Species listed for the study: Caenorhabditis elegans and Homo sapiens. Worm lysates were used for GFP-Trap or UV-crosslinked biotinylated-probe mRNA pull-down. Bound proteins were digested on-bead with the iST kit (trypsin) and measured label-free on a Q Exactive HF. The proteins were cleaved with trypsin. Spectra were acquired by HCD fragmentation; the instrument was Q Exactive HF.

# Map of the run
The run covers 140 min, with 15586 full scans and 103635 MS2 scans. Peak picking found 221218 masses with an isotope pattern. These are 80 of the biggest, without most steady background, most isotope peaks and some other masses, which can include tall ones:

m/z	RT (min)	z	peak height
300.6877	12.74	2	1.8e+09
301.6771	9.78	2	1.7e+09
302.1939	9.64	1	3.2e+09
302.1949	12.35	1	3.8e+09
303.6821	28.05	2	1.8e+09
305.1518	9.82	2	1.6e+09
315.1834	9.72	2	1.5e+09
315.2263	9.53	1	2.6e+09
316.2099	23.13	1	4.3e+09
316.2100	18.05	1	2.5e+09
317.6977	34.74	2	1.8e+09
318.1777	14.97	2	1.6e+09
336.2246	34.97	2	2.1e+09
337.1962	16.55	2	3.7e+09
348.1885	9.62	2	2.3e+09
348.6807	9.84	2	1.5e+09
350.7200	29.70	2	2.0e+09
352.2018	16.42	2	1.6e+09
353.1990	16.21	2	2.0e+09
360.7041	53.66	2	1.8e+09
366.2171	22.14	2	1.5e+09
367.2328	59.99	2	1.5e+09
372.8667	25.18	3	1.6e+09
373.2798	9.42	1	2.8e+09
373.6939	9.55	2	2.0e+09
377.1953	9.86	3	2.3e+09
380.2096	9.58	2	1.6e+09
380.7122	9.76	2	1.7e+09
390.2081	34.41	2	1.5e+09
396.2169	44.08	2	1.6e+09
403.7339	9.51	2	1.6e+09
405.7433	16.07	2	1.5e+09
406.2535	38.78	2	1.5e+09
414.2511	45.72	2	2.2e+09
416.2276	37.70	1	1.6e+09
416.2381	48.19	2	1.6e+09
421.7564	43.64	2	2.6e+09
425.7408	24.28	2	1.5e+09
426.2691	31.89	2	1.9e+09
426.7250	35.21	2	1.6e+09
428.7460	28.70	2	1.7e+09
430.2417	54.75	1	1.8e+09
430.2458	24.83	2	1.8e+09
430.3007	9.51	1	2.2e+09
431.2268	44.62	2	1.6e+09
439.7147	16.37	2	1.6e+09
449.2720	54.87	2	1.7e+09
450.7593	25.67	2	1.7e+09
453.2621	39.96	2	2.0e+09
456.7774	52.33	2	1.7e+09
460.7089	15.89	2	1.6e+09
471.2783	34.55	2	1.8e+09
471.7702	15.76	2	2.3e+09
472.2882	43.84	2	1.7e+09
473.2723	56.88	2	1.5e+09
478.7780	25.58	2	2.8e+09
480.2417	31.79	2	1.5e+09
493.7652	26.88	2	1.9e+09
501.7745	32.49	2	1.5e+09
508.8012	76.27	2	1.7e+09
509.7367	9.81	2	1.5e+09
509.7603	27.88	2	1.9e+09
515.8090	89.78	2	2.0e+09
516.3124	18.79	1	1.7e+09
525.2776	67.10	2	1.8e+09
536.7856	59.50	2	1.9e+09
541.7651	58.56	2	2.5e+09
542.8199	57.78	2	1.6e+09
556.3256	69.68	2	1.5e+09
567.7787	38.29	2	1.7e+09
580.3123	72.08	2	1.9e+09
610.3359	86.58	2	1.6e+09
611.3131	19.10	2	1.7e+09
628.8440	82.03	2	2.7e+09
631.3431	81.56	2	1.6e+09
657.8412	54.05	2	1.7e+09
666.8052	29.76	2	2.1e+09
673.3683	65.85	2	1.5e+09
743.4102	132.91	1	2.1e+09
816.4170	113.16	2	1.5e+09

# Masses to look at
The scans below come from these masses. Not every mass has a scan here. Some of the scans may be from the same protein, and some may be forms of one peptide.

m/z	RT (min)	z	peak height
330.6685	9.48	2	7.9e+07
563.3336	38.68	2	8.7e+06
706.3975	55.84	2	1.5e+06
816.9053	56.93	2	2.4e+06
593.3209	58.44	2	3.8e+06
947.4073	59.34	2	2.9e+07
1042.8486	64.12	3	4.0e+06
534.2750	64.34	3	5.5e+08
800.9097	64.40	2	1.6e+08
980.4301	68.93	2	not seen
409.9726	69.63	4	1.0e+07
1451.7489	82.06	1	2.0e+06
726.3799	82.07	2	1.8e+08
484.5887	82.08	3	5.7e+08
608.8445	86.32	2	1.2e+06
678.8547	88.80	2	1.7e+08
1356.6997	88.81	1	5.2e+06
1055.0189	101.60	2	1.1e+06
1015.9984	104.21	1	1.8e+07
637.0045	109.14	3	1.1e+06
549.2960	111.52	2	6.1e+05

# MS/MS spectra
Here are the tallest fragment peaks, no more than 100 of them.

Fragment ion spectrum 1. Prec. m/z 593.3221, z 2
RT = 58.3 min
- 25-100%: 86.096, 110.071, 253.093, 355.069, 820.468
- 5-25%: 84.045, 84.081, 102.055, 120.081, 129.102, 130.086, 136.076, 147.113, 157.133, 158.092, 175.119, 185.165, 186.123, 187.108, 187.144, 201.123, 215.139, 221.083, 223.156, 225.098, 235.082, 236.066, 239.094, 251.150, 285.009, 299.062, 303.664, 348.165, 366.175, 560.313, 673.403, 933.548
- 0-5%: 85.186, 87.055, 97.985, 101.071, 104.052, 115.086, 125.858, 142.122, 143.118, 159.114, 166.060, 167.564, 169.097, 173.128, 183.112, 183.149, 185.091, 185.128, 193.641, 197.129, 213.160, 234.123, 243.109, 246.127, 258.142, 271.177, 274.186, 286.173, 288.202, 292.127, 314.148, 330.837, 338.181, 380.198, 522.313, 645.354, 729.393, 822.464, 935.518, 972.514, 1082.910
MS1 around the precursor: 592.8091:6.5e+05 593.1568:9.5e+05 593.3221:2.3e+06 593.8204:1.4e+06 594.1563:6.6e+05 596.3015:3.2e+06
Fragment annotation: y1 +R at 175.119 | y2 +L at 288.202 | y5 +NSA at 560.313 | y6 +L at 673.403 | y7 +F at 820.468 | y8 +I at 933.548 | b2 +DH at 253.093 | b3 +I at 366.175 | y1-NH3 at 158.092 | y2-NH3 at 271.177 | b2-H2O at 235.082 | b3-H2O at 348.165 | a2 at 225.098 | a3 at 338.181 | internal AL-CO at 157.133 | internal AL at 185.128 | internal HI-CO at 223.156 | internal HI at 251.150 | imm L/I at 86.096 | imm N at 87.055 | imm H at 110.071 | imm F at 120.081
Plausible peptides:
1. DHIFLNSALR [very strong]
Protein: D-glucuronyl C5-epimerase (GLCE, O94923, Homo sapiens)

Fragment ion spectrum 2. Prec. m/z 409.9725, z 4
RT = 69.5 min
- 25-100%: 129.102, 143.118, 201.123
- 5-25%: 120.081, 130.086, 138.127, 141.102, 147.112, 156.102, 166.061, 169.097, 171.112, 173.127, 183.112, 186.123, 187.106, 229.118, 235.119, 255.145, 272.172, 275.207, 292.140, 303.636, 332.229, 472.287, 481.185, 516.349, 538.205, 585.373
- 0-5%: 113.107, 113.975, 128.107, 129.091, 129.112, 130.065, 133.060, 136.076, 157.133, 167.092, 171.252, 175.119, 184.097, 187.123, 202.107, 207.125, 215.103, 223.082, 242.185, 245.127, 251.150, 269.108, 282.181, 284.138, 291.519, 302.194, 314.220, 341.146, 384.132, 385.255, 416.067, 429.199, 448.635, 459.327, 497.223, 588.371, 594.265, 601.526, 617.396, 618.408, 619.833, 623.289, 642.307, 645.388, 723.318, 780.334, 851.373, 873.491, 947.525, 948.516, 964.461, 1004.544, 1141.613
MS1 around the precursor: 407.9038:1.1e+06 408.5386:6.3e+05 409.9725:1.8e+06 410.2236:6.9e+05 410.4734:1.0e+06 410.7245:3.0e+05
Fragment annotation: y1 +K at 147.112 | y2 +K[Carbamidomethyl] at 332.229 | y4 +AL at 516.349 | y5 +E at 645.388 | y7 +DI at 873.491 | y8 +M at 1004.544 | y9 +H at 1141.613 | y10 2+ +P at 619.833 | b2 +AV at 171.112 | y1-H2O at 129.102 | y1-NH3 at 130.086 | y2-H2O at 314.220 | a2 at 143.118 | internal HMD at 384.132 | internal DIEA at 429.199 | internal PHMD at 481.185 | internal PHMDI at 594.265
Plausible peptides:
1. AVDIPHMDIEALK[Carbamidomethyl]K [moderate]
Protein: Large ribosomal subunit protein uL1 (RPL10A, P62906, Homo sapiens), if the peptide is right

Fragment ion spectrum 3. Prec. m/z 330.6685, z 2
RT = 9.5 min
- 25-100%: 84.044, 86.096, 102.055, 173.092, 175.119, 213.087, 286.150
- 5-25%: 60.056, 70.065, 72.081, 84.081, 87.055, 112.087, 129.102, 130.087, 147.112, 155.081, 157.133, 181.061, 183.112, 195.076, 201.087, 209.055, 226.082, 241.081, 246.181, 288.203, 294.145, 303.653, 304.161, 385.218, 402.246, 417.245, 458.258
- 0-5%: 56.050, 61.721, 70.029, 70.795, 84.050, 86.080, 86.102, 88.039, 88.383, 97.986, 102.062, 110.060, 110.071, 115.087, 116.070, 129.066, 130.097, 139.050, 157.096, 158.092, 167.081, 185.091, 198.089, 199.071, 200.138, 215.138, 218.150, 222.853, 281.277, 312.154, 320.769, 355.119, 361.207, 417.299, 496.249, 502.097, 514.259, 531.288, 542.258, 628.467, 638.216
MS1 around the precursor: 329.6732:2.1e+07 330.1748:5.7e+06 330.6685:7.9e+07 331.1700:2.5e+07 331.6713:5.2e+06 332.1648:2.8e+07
Fragment annotation: none
Plausible peptides: not identified

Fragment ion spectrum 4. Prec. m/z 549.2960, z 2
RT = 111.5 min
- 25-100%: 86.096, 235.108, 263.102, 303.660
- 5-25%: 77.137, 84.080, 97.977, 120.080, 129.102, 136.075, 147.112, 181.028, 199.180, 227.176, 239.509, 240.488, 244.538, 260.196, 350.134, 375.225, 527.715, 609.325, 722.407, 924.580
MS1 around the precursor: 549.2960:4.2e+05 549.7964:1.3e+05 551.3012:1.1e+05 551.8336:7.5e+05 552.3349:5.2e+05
Fragment annotation: y1 +K at 147.112 | y2 +L at 260.196 | y3 +D at 375.225 | y5 +SF at 609.325 | y6 +I at 722.407 | b2 +DF at 263.102 | y1-H2O at 129.102 | a2 at 235.108 | internal II-CO at 199.180 | internal II at 227.176 | internal SFD at 350.134 | imm K-NH3 at 84.080 | imm L/I at 86.096 | imm F at 120.080
Plausible peptides:
1. DFIISFDLK [very strong]
Protein: D-glucuronyl C5-epimerase (GLCE, O94923, Homo sapiens)

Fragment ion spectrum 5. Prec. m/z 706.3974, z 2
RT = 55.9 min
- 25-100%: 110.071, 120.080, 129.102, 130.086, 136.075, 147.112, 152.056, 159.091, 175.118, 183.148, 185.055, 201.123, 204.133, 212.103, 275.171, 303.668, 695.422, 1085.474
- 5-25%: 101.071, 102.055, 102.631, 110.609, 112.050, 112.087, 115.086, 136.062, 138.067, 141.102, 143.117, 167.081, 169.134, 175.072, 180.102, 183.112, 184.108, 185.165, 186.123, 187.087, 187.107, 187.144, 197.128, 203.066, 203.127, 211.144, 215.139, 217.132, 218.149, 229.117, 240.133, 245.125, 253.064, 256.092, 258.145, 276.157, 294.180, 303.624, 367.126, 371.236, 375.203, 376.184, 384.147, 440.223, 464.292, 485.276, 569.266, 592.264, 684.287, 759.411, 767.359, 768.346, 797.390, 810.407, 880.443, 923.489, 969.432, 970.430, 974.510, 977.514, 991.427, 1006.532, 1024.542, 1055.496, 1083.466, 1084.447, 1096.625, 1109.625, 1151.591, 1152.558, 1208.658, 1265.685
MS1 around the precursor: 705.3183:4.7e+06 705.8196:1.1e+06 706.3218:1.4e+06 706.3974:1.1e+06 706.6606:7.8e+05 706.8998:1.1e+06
Fragment annotation: y1 +K at 147.112 | y2 +G at 204.133 | y3 +A at 275.171 | b4 at 440.223 | b5 +E at 569.266 | b8 +GAI at 810.407 | b9 +L at 923.489 | b10 +T at 1024.542 | b12 +LA at 1208.658 | b13 +G at 1265.685 | y1-H2O at 129.102 | y1-NH3 at 130.086 | y2-H2O at 186.123 | y2-NH3 at 187.107 | y3-NH3 at 258.145 | b10-H2O at 1006.532 | imm E at 102.055 | imm R-NH3 at 112.087
Plausible peptides:
1. RPGEEGAILTLAGK [very strong]
Protein: Mitochondrial import receptor subunit TOM40B (TOMM40L, Q969M1, Homo sapiens)

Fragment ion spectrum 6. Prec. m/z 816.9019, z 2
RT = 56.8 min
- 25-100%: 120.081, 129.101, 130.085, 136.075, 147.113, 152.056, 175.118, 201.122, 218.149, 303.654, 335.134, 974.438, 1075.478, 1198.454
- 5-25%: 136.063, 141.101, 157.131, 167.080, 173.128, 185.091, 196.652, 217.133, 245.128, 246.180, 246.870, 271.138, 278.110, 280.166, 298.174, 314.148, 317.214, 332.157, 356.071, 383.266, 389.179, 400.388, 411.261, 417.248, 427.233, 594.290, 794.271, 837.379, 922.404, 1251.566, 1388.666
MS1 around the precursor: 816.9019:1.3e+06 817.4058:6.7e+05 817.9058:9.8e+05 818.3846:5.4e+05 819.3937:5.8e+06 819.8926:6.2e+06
Fragment annotation: y1 +K at 147.113 | y2 +A at 218.149 | y3 +V at 317.214 | y5 +NM[Dioxidation] at 594.290 | y7 +NE at 837.379 | y8 +H at 974.438 | y9 +T at 1075.478 | y12 +SLL at 1388.666 | b2 +FP at 245.128 | b3 +S at 332.157 | y1-H2O at 129.101 | y1-NH3 at 130.085 | y2-NH3 at 201.122 | b3-H2O at 314.148 | b4-H2O at 427.233 | a2 at 217.133 | internal PS-H2O at 167.080 | internal PS at 185.091 | internal PSL-H2O at 280.166 | internal PSL at 298.174 | internal PSLL at 411.261 | imm F at 120.081
Plausible peptides:
1. FPSLLTHNENM[Dioxidation]VAK [strong]
Protein: Large ribosomal subunit protein uL1 (RPL10A, P62906, Homo sapiens)

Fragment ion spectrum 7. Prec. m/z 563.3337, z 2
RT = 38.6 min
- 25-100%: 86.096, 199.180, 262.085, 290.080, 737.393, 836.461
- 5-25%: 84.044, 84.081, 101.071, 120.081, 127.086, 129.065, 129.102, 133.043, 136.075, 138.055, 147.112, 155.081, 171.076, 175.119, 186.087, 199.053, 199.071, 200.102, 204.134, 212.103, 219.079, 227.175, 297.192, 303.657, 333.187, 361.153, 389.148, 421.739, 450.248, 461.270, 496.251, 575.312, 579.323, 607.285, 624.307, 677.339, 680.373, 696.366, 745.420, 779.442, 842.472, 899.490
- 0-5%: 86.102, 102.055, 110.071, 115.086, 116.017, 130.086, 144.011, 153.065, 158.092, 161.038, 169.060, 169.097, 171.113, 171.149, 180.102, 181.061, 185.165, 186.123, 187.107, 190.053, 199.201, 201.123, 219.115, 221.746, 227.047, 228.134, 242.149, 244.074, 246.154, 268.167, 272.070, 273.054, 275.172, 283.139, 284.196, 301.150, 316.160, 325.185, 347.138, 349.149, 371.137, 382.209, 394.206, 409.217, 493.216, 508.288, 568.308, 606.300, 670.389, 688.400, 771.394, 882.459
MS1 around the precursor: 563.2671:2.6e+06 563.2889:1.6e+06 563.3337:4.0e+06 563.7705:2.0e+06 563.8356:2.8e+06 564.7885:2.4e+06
Fragment annotation: y1 +K at 147.112 | y2 +G at 204.134 | y3 +A at 275.172 | y4 +K[Carboxymethyl] at 461.270 | y5 +N at 575.312 | y6 +L at 688.400 | y7 +G at 745.420 | y8 +P at 842.472 | y8 2+ at 421.739 | y9 +G at 899.490 | y9 2+ at 450.248 | b2 +IL at 227.175 | b3 +G at 284.196 | y1-H2O at 129.102 | y1-NH3 at 130.086 | y2-H2O at 186.123 | y2-NH3 at 187.107 | y9-NH3 at 882.459 | a2 at 199.180 | internal GPG at 212.103 | internal LGPG at 325.185 | internal PGLN at 382.209 | internal PGLNK[Carboxymethyl] at 568.308 | imm K-NH3 at 84.081 | imm L/I at 86.096
Plausible peptides:
1. ILGPGLNK[Carboxymethyl]AGK [moderate]
Protein: Large ribosomal subunit protein uL1 (RPL10A, P62906, Homo sapiens) (or a close relative), if the peptide is right

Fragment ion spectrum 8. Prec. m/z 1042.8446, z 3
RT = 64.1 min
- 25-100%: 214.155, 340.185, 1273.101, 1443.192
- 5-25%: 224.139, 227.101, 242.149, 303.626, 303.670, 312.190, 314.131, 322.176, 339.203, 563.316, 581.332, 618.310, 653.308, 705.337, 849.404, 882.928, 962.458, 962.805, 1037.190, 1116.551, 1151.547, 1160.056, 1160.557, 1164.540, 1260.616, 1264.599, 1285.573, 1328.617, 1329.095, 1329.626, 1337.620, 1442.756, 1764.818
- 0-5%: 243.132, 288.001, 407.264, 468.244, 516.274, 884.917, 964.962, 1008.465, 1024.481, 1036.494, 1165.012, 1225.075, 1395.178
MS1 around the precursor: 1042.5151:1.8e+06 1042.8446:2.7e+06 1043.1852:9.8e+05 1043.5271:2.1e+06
Fragment annotation: y6 at 618.310 | y7 +S at 705.337 | y12 at 1285.573 | y20 2+ at 1024.481 | y22 2+ +PS at 1116.551 | y23 2+ +S at 1160.056 | y25 2+ +PE at 1273.101 | y26 2+ +E at 1337.620 | b2 +QL at 242.149 | b3 +P at 339.203 | b5 +LE at 581.332 | y23-NH3 2+ at 1151.547 | y25-NH3 2+ at 1264.599 | y26-H2O 2+ at 1328.617 | y26-NH3 2+ at 1329.095 | b2-H2O at 224.139 | b3-NH3 at 322.176 | b5-H2O at 563.316 | a2 at 214.155 | prec-H2O 3+ at 1036.494 | internal EP at 227.101 | internal LE at 243.132 | internal PES at 314.131 | internal PLE at 340.185 | internal PLEPES at 653.308 | y23 2+ 13C at 1160.557
Plausible peptides:
1. QLPLEPESPSGQVGPRPAPPQEESPSSEAK with an M+1 precursor [strong]
Protein: MAP7 domain-containing protein 1 (MAP7D1, Q3KQU3, Homo sapiens)

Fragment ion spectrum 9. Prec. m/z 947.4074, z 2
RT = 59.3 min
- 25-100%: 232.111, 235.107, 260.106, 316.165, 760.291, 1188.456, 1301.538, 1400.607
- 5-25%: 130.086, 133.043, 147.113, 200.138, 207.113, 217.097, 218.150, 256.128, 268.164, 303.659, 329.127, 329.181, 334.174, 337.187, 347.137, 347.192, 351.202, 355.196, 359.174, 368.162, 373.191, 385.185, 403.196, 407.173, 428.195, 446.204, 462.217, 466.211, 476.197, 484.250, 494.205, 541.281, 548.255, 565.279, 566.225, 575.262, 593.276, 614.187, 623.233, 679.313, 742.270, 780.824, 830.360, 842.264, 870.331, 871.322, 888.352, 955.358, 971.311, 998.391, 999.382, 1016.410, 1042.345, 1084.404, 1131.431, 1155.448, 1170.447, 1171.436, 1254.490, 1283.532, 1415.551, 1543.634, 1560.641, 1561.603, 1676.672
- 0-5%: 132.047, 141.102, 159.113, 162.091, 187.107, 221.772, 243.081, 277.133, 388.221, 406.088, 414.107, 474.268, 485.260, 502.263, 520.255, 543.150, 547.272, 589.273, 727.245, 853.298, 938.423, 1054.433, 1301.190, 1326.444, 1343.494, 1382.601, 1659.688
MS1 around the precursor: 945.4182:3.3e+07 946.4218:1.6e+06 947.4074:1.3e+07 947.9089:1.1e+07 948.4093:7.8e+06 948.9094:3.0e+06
Fragment annotation: none
Plausible peptides: none found

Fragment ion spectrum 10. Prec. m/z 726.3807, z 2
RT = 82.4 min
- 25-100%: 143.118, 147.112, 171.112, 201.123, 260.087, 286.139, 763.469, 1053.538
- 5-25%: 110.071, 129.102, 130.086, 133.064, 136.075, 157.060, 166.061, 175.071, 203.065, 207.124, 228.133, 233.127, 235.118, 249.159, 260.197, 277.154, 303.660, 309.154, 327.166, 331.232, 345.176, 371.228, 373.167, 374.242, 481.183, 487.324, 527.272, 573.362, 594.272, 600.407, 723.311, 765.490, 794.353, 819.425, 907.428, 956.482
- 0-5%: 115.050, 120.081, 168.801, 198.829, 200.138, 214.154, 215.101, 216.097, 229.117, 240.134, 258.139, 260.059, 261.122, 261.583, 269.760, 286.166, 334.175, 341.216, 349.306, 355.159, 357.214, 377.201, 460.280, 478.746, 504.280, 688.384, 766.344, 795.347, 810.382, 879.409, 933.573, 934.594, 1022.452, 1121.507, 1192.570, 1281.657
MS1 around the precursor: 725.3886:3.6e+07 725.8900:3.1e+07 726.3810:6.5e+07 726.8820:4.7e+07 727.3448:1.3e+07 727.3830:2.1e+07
Fragment annotation: y1 +K at 147.112 | y2 +L at 260.197 | y3 +A at 331.232 | y4 +E at 460.280 | y5 +I at 573.362 | y6 +D at 688.384 | y7 +M at 819.425 | y8 +H at 956.482 | y8 2+ at 478.746 | y9 +P at 1053.538 | y9 2+ at 527.272 | y11 +DI at 1281.657 | b2 +AV at 171.112 | b3 +D at 286.139 | b8 at 879.409 | b10 +IE at 1121.507 | b11 +A at 1192.570 | y1-H2O at 129.102 | y1-NH3 at 130.086 | a2 at 143.118 | internal DI-CO at 201.123 | internal PH-CO at 207.124 | internal VD at 215.101 | internal DI at 229.117 | internal PH at 235.118 | internal PHMD at 481.183 | internal PHMDI at 594.272 | internal PHMDIE at 723.311 | imm H at 110.071
Plausible peptides:
1. AVDIPHMDIEALK [very strong]
Protein: Large ribosomal subunit protein uL1 (RPL10A, P62906, Homo sapiens)

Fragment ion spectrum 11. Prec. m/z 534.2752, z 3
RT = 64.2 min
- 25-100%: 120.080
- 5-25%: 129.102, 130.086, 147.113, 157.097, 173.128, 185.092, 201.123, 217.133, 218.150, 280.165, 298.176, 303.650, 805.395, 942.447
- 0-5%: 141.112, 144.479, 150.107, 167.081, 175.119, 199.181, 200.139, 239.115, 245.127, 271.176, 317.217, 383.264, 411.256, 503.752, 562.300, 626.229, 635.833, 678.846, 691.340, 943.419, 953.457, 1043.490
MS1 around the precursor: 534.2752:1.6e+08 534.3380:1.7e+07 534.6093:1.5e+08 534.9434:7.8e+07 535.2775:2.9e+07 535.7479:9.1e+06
Against scan 6, the neutral mass is about 31.99 Da lighter. Shared peaks include scan 6's b2, y1, y2 and y3. Moved by the same mass: scan 6's y5 to 562.300, y7 to 805.395, y8 to 942.447, y9 to 1043.490.
Fragment annotation: y1 +K at 147.113 | y2 +A at 218.150 | y3 +V at 317.217 | y5 +NM at 562.300 | y6 +E at 691.340 | y7 +N at 805.395 | y8 +H at 942.447 | y9 +T at 1043.490 | y12 2+ +SLL at 678.846 | b2 +FP at 245.127 | y1-H2O at 129.102 | y1-NH3 at 130.086 | y2-H2O at 200.139 | y2-NH3 at 201.123 | a2 at 217.133 | internal PS-CO at 157.097 | internal PS-H2O at 167.081 | internal PS at 185.092 | internal TH at 239.115 | internal PSL-H2O at 280.165 | internal PSL at 298.176 | internal PSLL at 411.256 | imm F at 120.080
Plausible peptides:
1. FPSLLTHNENMVAK [very strong]
Protein: Large ribosomal subunit protein uL1 (RPL10A, P62906, Homo sapiens)

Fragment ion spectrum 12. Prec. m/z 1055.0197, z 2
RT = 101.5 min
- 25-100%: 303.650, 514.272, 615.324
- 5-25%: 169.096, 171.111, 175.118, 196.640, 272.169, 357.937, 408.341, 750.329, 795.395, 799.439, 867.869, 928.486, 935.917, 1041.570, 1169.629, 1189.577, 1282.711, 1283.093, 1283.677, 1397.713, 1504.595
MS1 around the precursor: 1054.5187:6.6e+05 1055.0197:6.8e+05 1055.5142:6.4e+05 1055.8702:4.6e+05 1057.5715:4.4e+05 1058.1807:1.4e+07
Fragment annotation: y1 +R at 175.118 | y5 at 514.272 | y6 +T at 615.324 | y8 +AL at 799.439 | y9 +E at 928.486 | y10 +L at 1041.570 | y11 +Q at 1169.629 | y12 +L at 1282.711
Plausible peptides:
1. GM[Oxidation]EYTLDLQLEALTPQGGR with an M+1 precursor [very strong]
Protein: Chondroitin sulfate synthase 2 (CHPF, Q8IZ52, Homo sapiens)

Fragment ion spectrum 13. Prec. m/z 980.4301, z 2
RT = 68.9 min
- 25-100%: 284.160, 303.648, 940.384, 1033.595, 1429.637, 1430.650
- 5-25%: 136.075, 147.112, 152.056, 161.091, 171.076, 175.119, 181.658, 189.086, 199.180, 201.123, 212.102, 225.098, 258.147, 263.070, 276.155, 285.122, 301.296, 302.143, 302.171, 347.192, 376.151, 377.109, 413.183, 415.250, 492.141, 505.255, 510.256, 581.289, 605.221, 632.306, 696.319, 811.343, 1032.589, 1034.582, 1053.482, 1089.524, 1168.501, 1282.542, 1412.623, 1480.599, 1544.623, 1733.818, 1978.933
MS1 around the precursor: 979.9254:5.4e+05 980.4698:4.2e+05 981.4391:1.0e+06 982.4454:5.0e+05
Fragment annotation: y1 +K at 147.112 | y2 +E at 276.155 | y3 +A at 347.192 | y4 +Y at 510.256 | y5 +A at 581.289 | y6 +D at 696.319 | y7 +D at 811.343 | y8 +E at 940.384 | y9 +I at 1053.482 | y10 +D at 1168.501 | y11 +N at 1282.542 | y13 +DM[Oxidation] at 1544.623 | b2 +TS at 189.086 | b3 +L at 302.171 | b4 +I at 415.250 | y2-H2O at 258.147 | y13-CH4SO at 1480.599 | b2-H2O at 171.076 | b3-H2O at 284.160 | a2 at 161.091 | internal SL at 201.123 | internal DM[Oxidation] at 263.070 | internal IDM[Oxidation] at 376.151 | internal DM[Oxidation]ND at 492.141 | imm Y at 136.075
Plausible peptides:
1. TSLIDM[Oxidation]NDIEDDAYAEK with an M+1 precursor [very strong]
Protein: F-box/LRR-repeat protein 4 (FBXL4, Q9UKA2, Homo sapiens)

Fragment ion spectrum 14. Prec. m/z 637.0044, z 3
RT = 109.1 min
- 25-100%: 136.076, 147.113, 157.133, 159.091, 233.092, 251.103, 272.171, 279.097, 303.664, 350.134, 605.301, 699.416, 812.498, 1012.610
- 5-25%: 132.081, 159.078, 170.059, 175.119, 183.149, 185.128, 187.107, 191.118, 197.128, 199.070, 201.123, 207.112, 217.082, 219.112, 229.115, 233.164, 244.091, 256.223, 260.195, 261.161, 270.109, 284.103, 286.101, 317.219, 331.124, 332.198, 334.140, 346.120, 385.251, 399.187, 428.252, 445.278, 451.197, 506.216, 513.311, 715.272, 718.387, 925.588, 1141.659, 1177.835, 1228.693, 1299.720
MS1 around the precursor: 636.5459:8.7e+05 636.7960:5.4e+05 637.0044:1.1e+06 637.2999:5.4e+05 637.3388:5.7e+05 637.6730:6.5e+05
Fragment annotation: y1 +R at 175.119 | y2 +P at 272.171 | y3 +I at 385.251 | y4 +Q at 513.311 | y5 +K[Carboxymethyl] at 699.416 | y6 +I at 812.498 | y7 +L at 925.588 | y8 +S at 1012.610 | y9 +E at 1141.659 | y10 +S at 1228.693 | y11 +A at 1299.720 | b2 +YD at 279.097 | b3 +A at 350.134 | a2 at 251.103 | internal LA-CO at 157.133 | internal AS at 159.078 | internal LA at 185.128 | internal AF-CO at 191.118 | internal SE-H2O at 199.070 | internal SL at 201.123 | internal SE at 217.082 | internal AF at 219.112 | internal FL-CO at 233.164 | internal FL at 261.161 | internal AFL at 332.198 | internal DAF at 334.140 | internal IK[Carboxymethyl]Q at 428.252 | imm Y at 136.076
Plausible peptides:
1. YDAFLASESLIK[Carboxymethyl]QIPR [weak]
2. YDAFIASESLIK[Carboxymethyl]QIPR [very weak]
Mass alone cannot separate the I and L versions.
Protein: Large ribosomal subunit protein uL1 (RPL10A, P62906, Homo sapiens) (or a close relative), if the peptide is right

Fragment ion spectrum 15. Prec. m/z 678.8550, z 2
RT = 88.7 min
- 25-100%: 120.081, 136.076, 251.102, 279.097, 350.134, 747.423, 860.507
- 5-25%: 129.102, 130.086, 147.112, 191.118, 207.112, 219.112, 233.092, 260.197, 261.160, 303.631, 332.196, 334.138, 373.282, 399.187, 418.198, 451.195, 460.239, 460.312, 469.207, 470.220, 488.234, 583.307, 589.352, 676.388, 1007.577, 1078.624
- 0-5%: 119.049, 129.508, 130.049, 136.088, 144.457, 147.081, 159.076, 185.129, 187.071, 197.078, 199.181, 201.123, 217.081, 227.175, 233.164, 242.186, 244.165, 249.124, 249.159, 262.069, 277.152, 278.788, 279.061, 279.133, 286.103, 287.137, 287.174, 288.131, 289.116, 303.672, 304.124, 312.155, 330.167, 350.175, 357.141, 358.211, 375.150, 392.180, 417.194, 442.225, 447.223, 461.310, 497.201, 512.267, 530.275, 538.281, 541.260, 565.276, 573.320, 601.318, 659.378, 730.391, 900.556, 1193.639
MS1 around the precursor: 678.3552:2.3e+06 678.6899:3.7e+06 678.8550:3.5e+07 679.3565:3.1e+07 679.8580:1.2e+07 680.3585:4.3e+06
Fragment annotation: y1 +K at 147.112 | y2 +I at 260.197 | y3 +L at 373.282 | y4 +S at 460.312 | y5 +E at 589.352 | y6 +S at 676.388 | y7 +A at 747.423 | y8 +L at 860.507 | y9 +F at 1007.577 | y11 +DA at 1193.639 | b2 +YD at 279.097 | b3 +A at 350.134 | b4 +F at 497.201 | y1-H2O at 129.102 | y1-NH3 at 130.086 | y2-H2O at 242.186 | y7-NH3 at 730.391 | a2 at 251.102 | a4 at 469.207 | internal AS at 159.076 | internal LA at 185.129 | internal DA at 187.071 | internal AF-CO at 191.118 | internal LI-CO at 199.181 | internal SL at 201.123 | internal SE at 217.081 | internal AF at 219.112 | internal LI at 227.175 | internal FL-CO at 233.164 | internal FL at 261.160 | internal ESL-H2O at 312.155 | internal ESL at 330.167 | internal AFL at 332.196 | internal DAF at 334.138 | internal ASES at 375.150 | internal SESL at 417.194 | internal DAFL at 447.223 | imm F at 120.081 | imm Y at 136.076
Plausible peptides:
1. YDAFLASESLIK [strong]
Protein: Large ribosomal subunit protein uL1 (RPL10A, P62906, Homo sapiens) (or a close relative)

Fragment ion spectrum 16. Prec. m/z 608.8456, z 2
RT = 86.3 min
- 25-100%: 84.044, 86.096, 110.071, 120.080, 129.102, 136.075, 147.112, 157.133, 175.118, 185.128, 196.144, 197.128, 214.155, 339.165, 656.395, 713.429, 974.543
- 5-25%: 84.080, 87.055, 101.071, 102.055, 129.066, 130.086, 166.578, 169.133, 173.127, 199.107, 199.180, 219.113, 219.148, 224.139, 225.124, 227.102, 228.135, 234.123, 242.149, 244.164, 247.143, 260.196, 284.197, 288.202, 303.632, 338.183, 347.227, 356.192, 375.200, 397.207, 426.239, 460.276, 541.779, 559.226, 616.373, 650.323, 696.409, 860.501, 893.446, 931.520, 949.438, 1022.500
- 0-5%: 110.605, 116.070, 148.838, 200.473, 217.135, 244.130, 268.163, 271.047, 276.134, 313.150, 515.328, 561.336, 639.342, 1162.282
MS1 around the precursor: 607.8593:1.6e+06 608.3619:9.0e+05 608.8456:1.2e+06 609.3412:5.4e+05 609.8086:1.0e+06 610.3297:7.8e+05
Fragment annotation: y1 +R at 175.118 | y2 +I at 288.202 | y4 +NL at 515.328 | y5 +T at 616.373 | y6 +P at 713.429 | y7 +F at 860.501 | y8 +N at 974.543 | b2 +QI at 242.149 | b3 +N at 356.192 | y6-NH3 at 696.409 | b2-H2O at 224.139 | b2-NH3 at 225.124 | b3-H2O at 338.183 | b3-NH3 at 339.165 | a1 at 101.071 | a2 at 214.155 | internal PT at 199.107 | internal IN at 228.135 | internal PTN at 313.150 | internal INF at 375.200 | imm Q-NH3 at 84.044 | imm L/I at 86.096 | imm N at 87.055 | imm F at 120.080
Plausible peptides:
1. QINFPTNLIR with an M+1 precursor [very strong]
Protein: F-box/LRR-repeat protein 4 (FBXL4, Q9UKA2, Homo sapiens)

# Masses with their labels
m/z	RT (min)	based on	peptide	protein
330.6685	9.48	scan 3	unknown	-
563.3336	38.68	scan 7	ILGPGLNK[Carboxymethyl]AGK (uncertain)	RPL10A (or a close relative), if the peptide is right
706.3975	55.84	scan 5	RPGEEGAILTLAGK	TOMM40L
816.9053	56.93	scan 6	FPSLLTHNENM[Dioxidation]VAK	RPL10A
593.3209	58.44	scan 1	DHIFLNSALR	GLCE
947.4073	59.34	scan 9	unknown	-
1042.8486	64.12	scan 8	QLPLEPESPSGQVGPRPAPPQEESPSSEAK with an M+1 precursor	MAP7D1
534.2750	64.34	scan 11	FPSLLTHNENMVAK	RPL10A
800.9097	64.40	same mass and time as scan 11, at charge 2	FPSLLTHNENMVAK	RPL10A
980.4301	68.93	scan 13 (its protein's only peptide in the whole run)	TSLIDM[Oxidation]NDIEDDAYAEK with an M+1 precursor	FBXL4 (rests on one peptide)
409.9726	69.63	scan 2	AVDIPHMDIEALK[Carbamidomethyl]K (uncertain)	RPL10A, if the peptide is right
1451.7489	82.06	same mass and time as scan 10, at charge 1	AVDIPHMDIEALK	RPL10A
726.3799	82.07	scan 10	AVDIPHMDIEALK	RPL10A
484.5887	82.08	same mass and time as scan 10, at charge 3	AVDIPHMDIEALK	RPL10A
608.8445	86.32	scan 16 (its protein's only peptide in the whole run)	QINFPTNLIR with an M+1 precursor	FBXL4 (rests on one peptide)
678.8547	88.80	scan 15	YDAFLASESLIK	RPL10A (or a close relative)
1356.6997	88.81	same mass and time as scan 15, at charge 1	YDAFLASESLIK	RPL10A (or a close relative)
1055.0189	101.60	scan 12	GM[Oxidation]EYTLDLQLEALTPQGGR with an M+1 precursor	CHPF
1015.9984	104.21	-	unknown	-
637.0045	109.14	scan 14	YDAFLASESLIK[Carboxymethyl]QIPR (uncertain)	RPL10A (or a close relative), if the peptide is right
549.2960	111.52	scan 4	DFIISFDLK	GLCE

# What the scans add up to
- Scans 1 and 4: 2 peptides of D-glucuronyl C5-epimerase (GLCE, O94923, Homo sapiens). These scans cover residues 291-299 and 463-472 of its 617 residues.
- Scans 6, 10, 11 and 15: 3 peptides of Large ribosomal subunit protein uL1 (RPL10A, P62906, Homo sapiens). These scans cover residues 79-91, 107-118 and 134-147 of its 217 residues. 1 of the peptides could also come from a close relative. Scans 2, 7 and 14 may belong here too.
- Scans 13 and 16: 2 peptides of F-box/LRR-repeat protein 4 (FBXL4, Q9UKA2, Homo sapiens). These scans cover residues 197-206 and 238-254 of its 621 residues.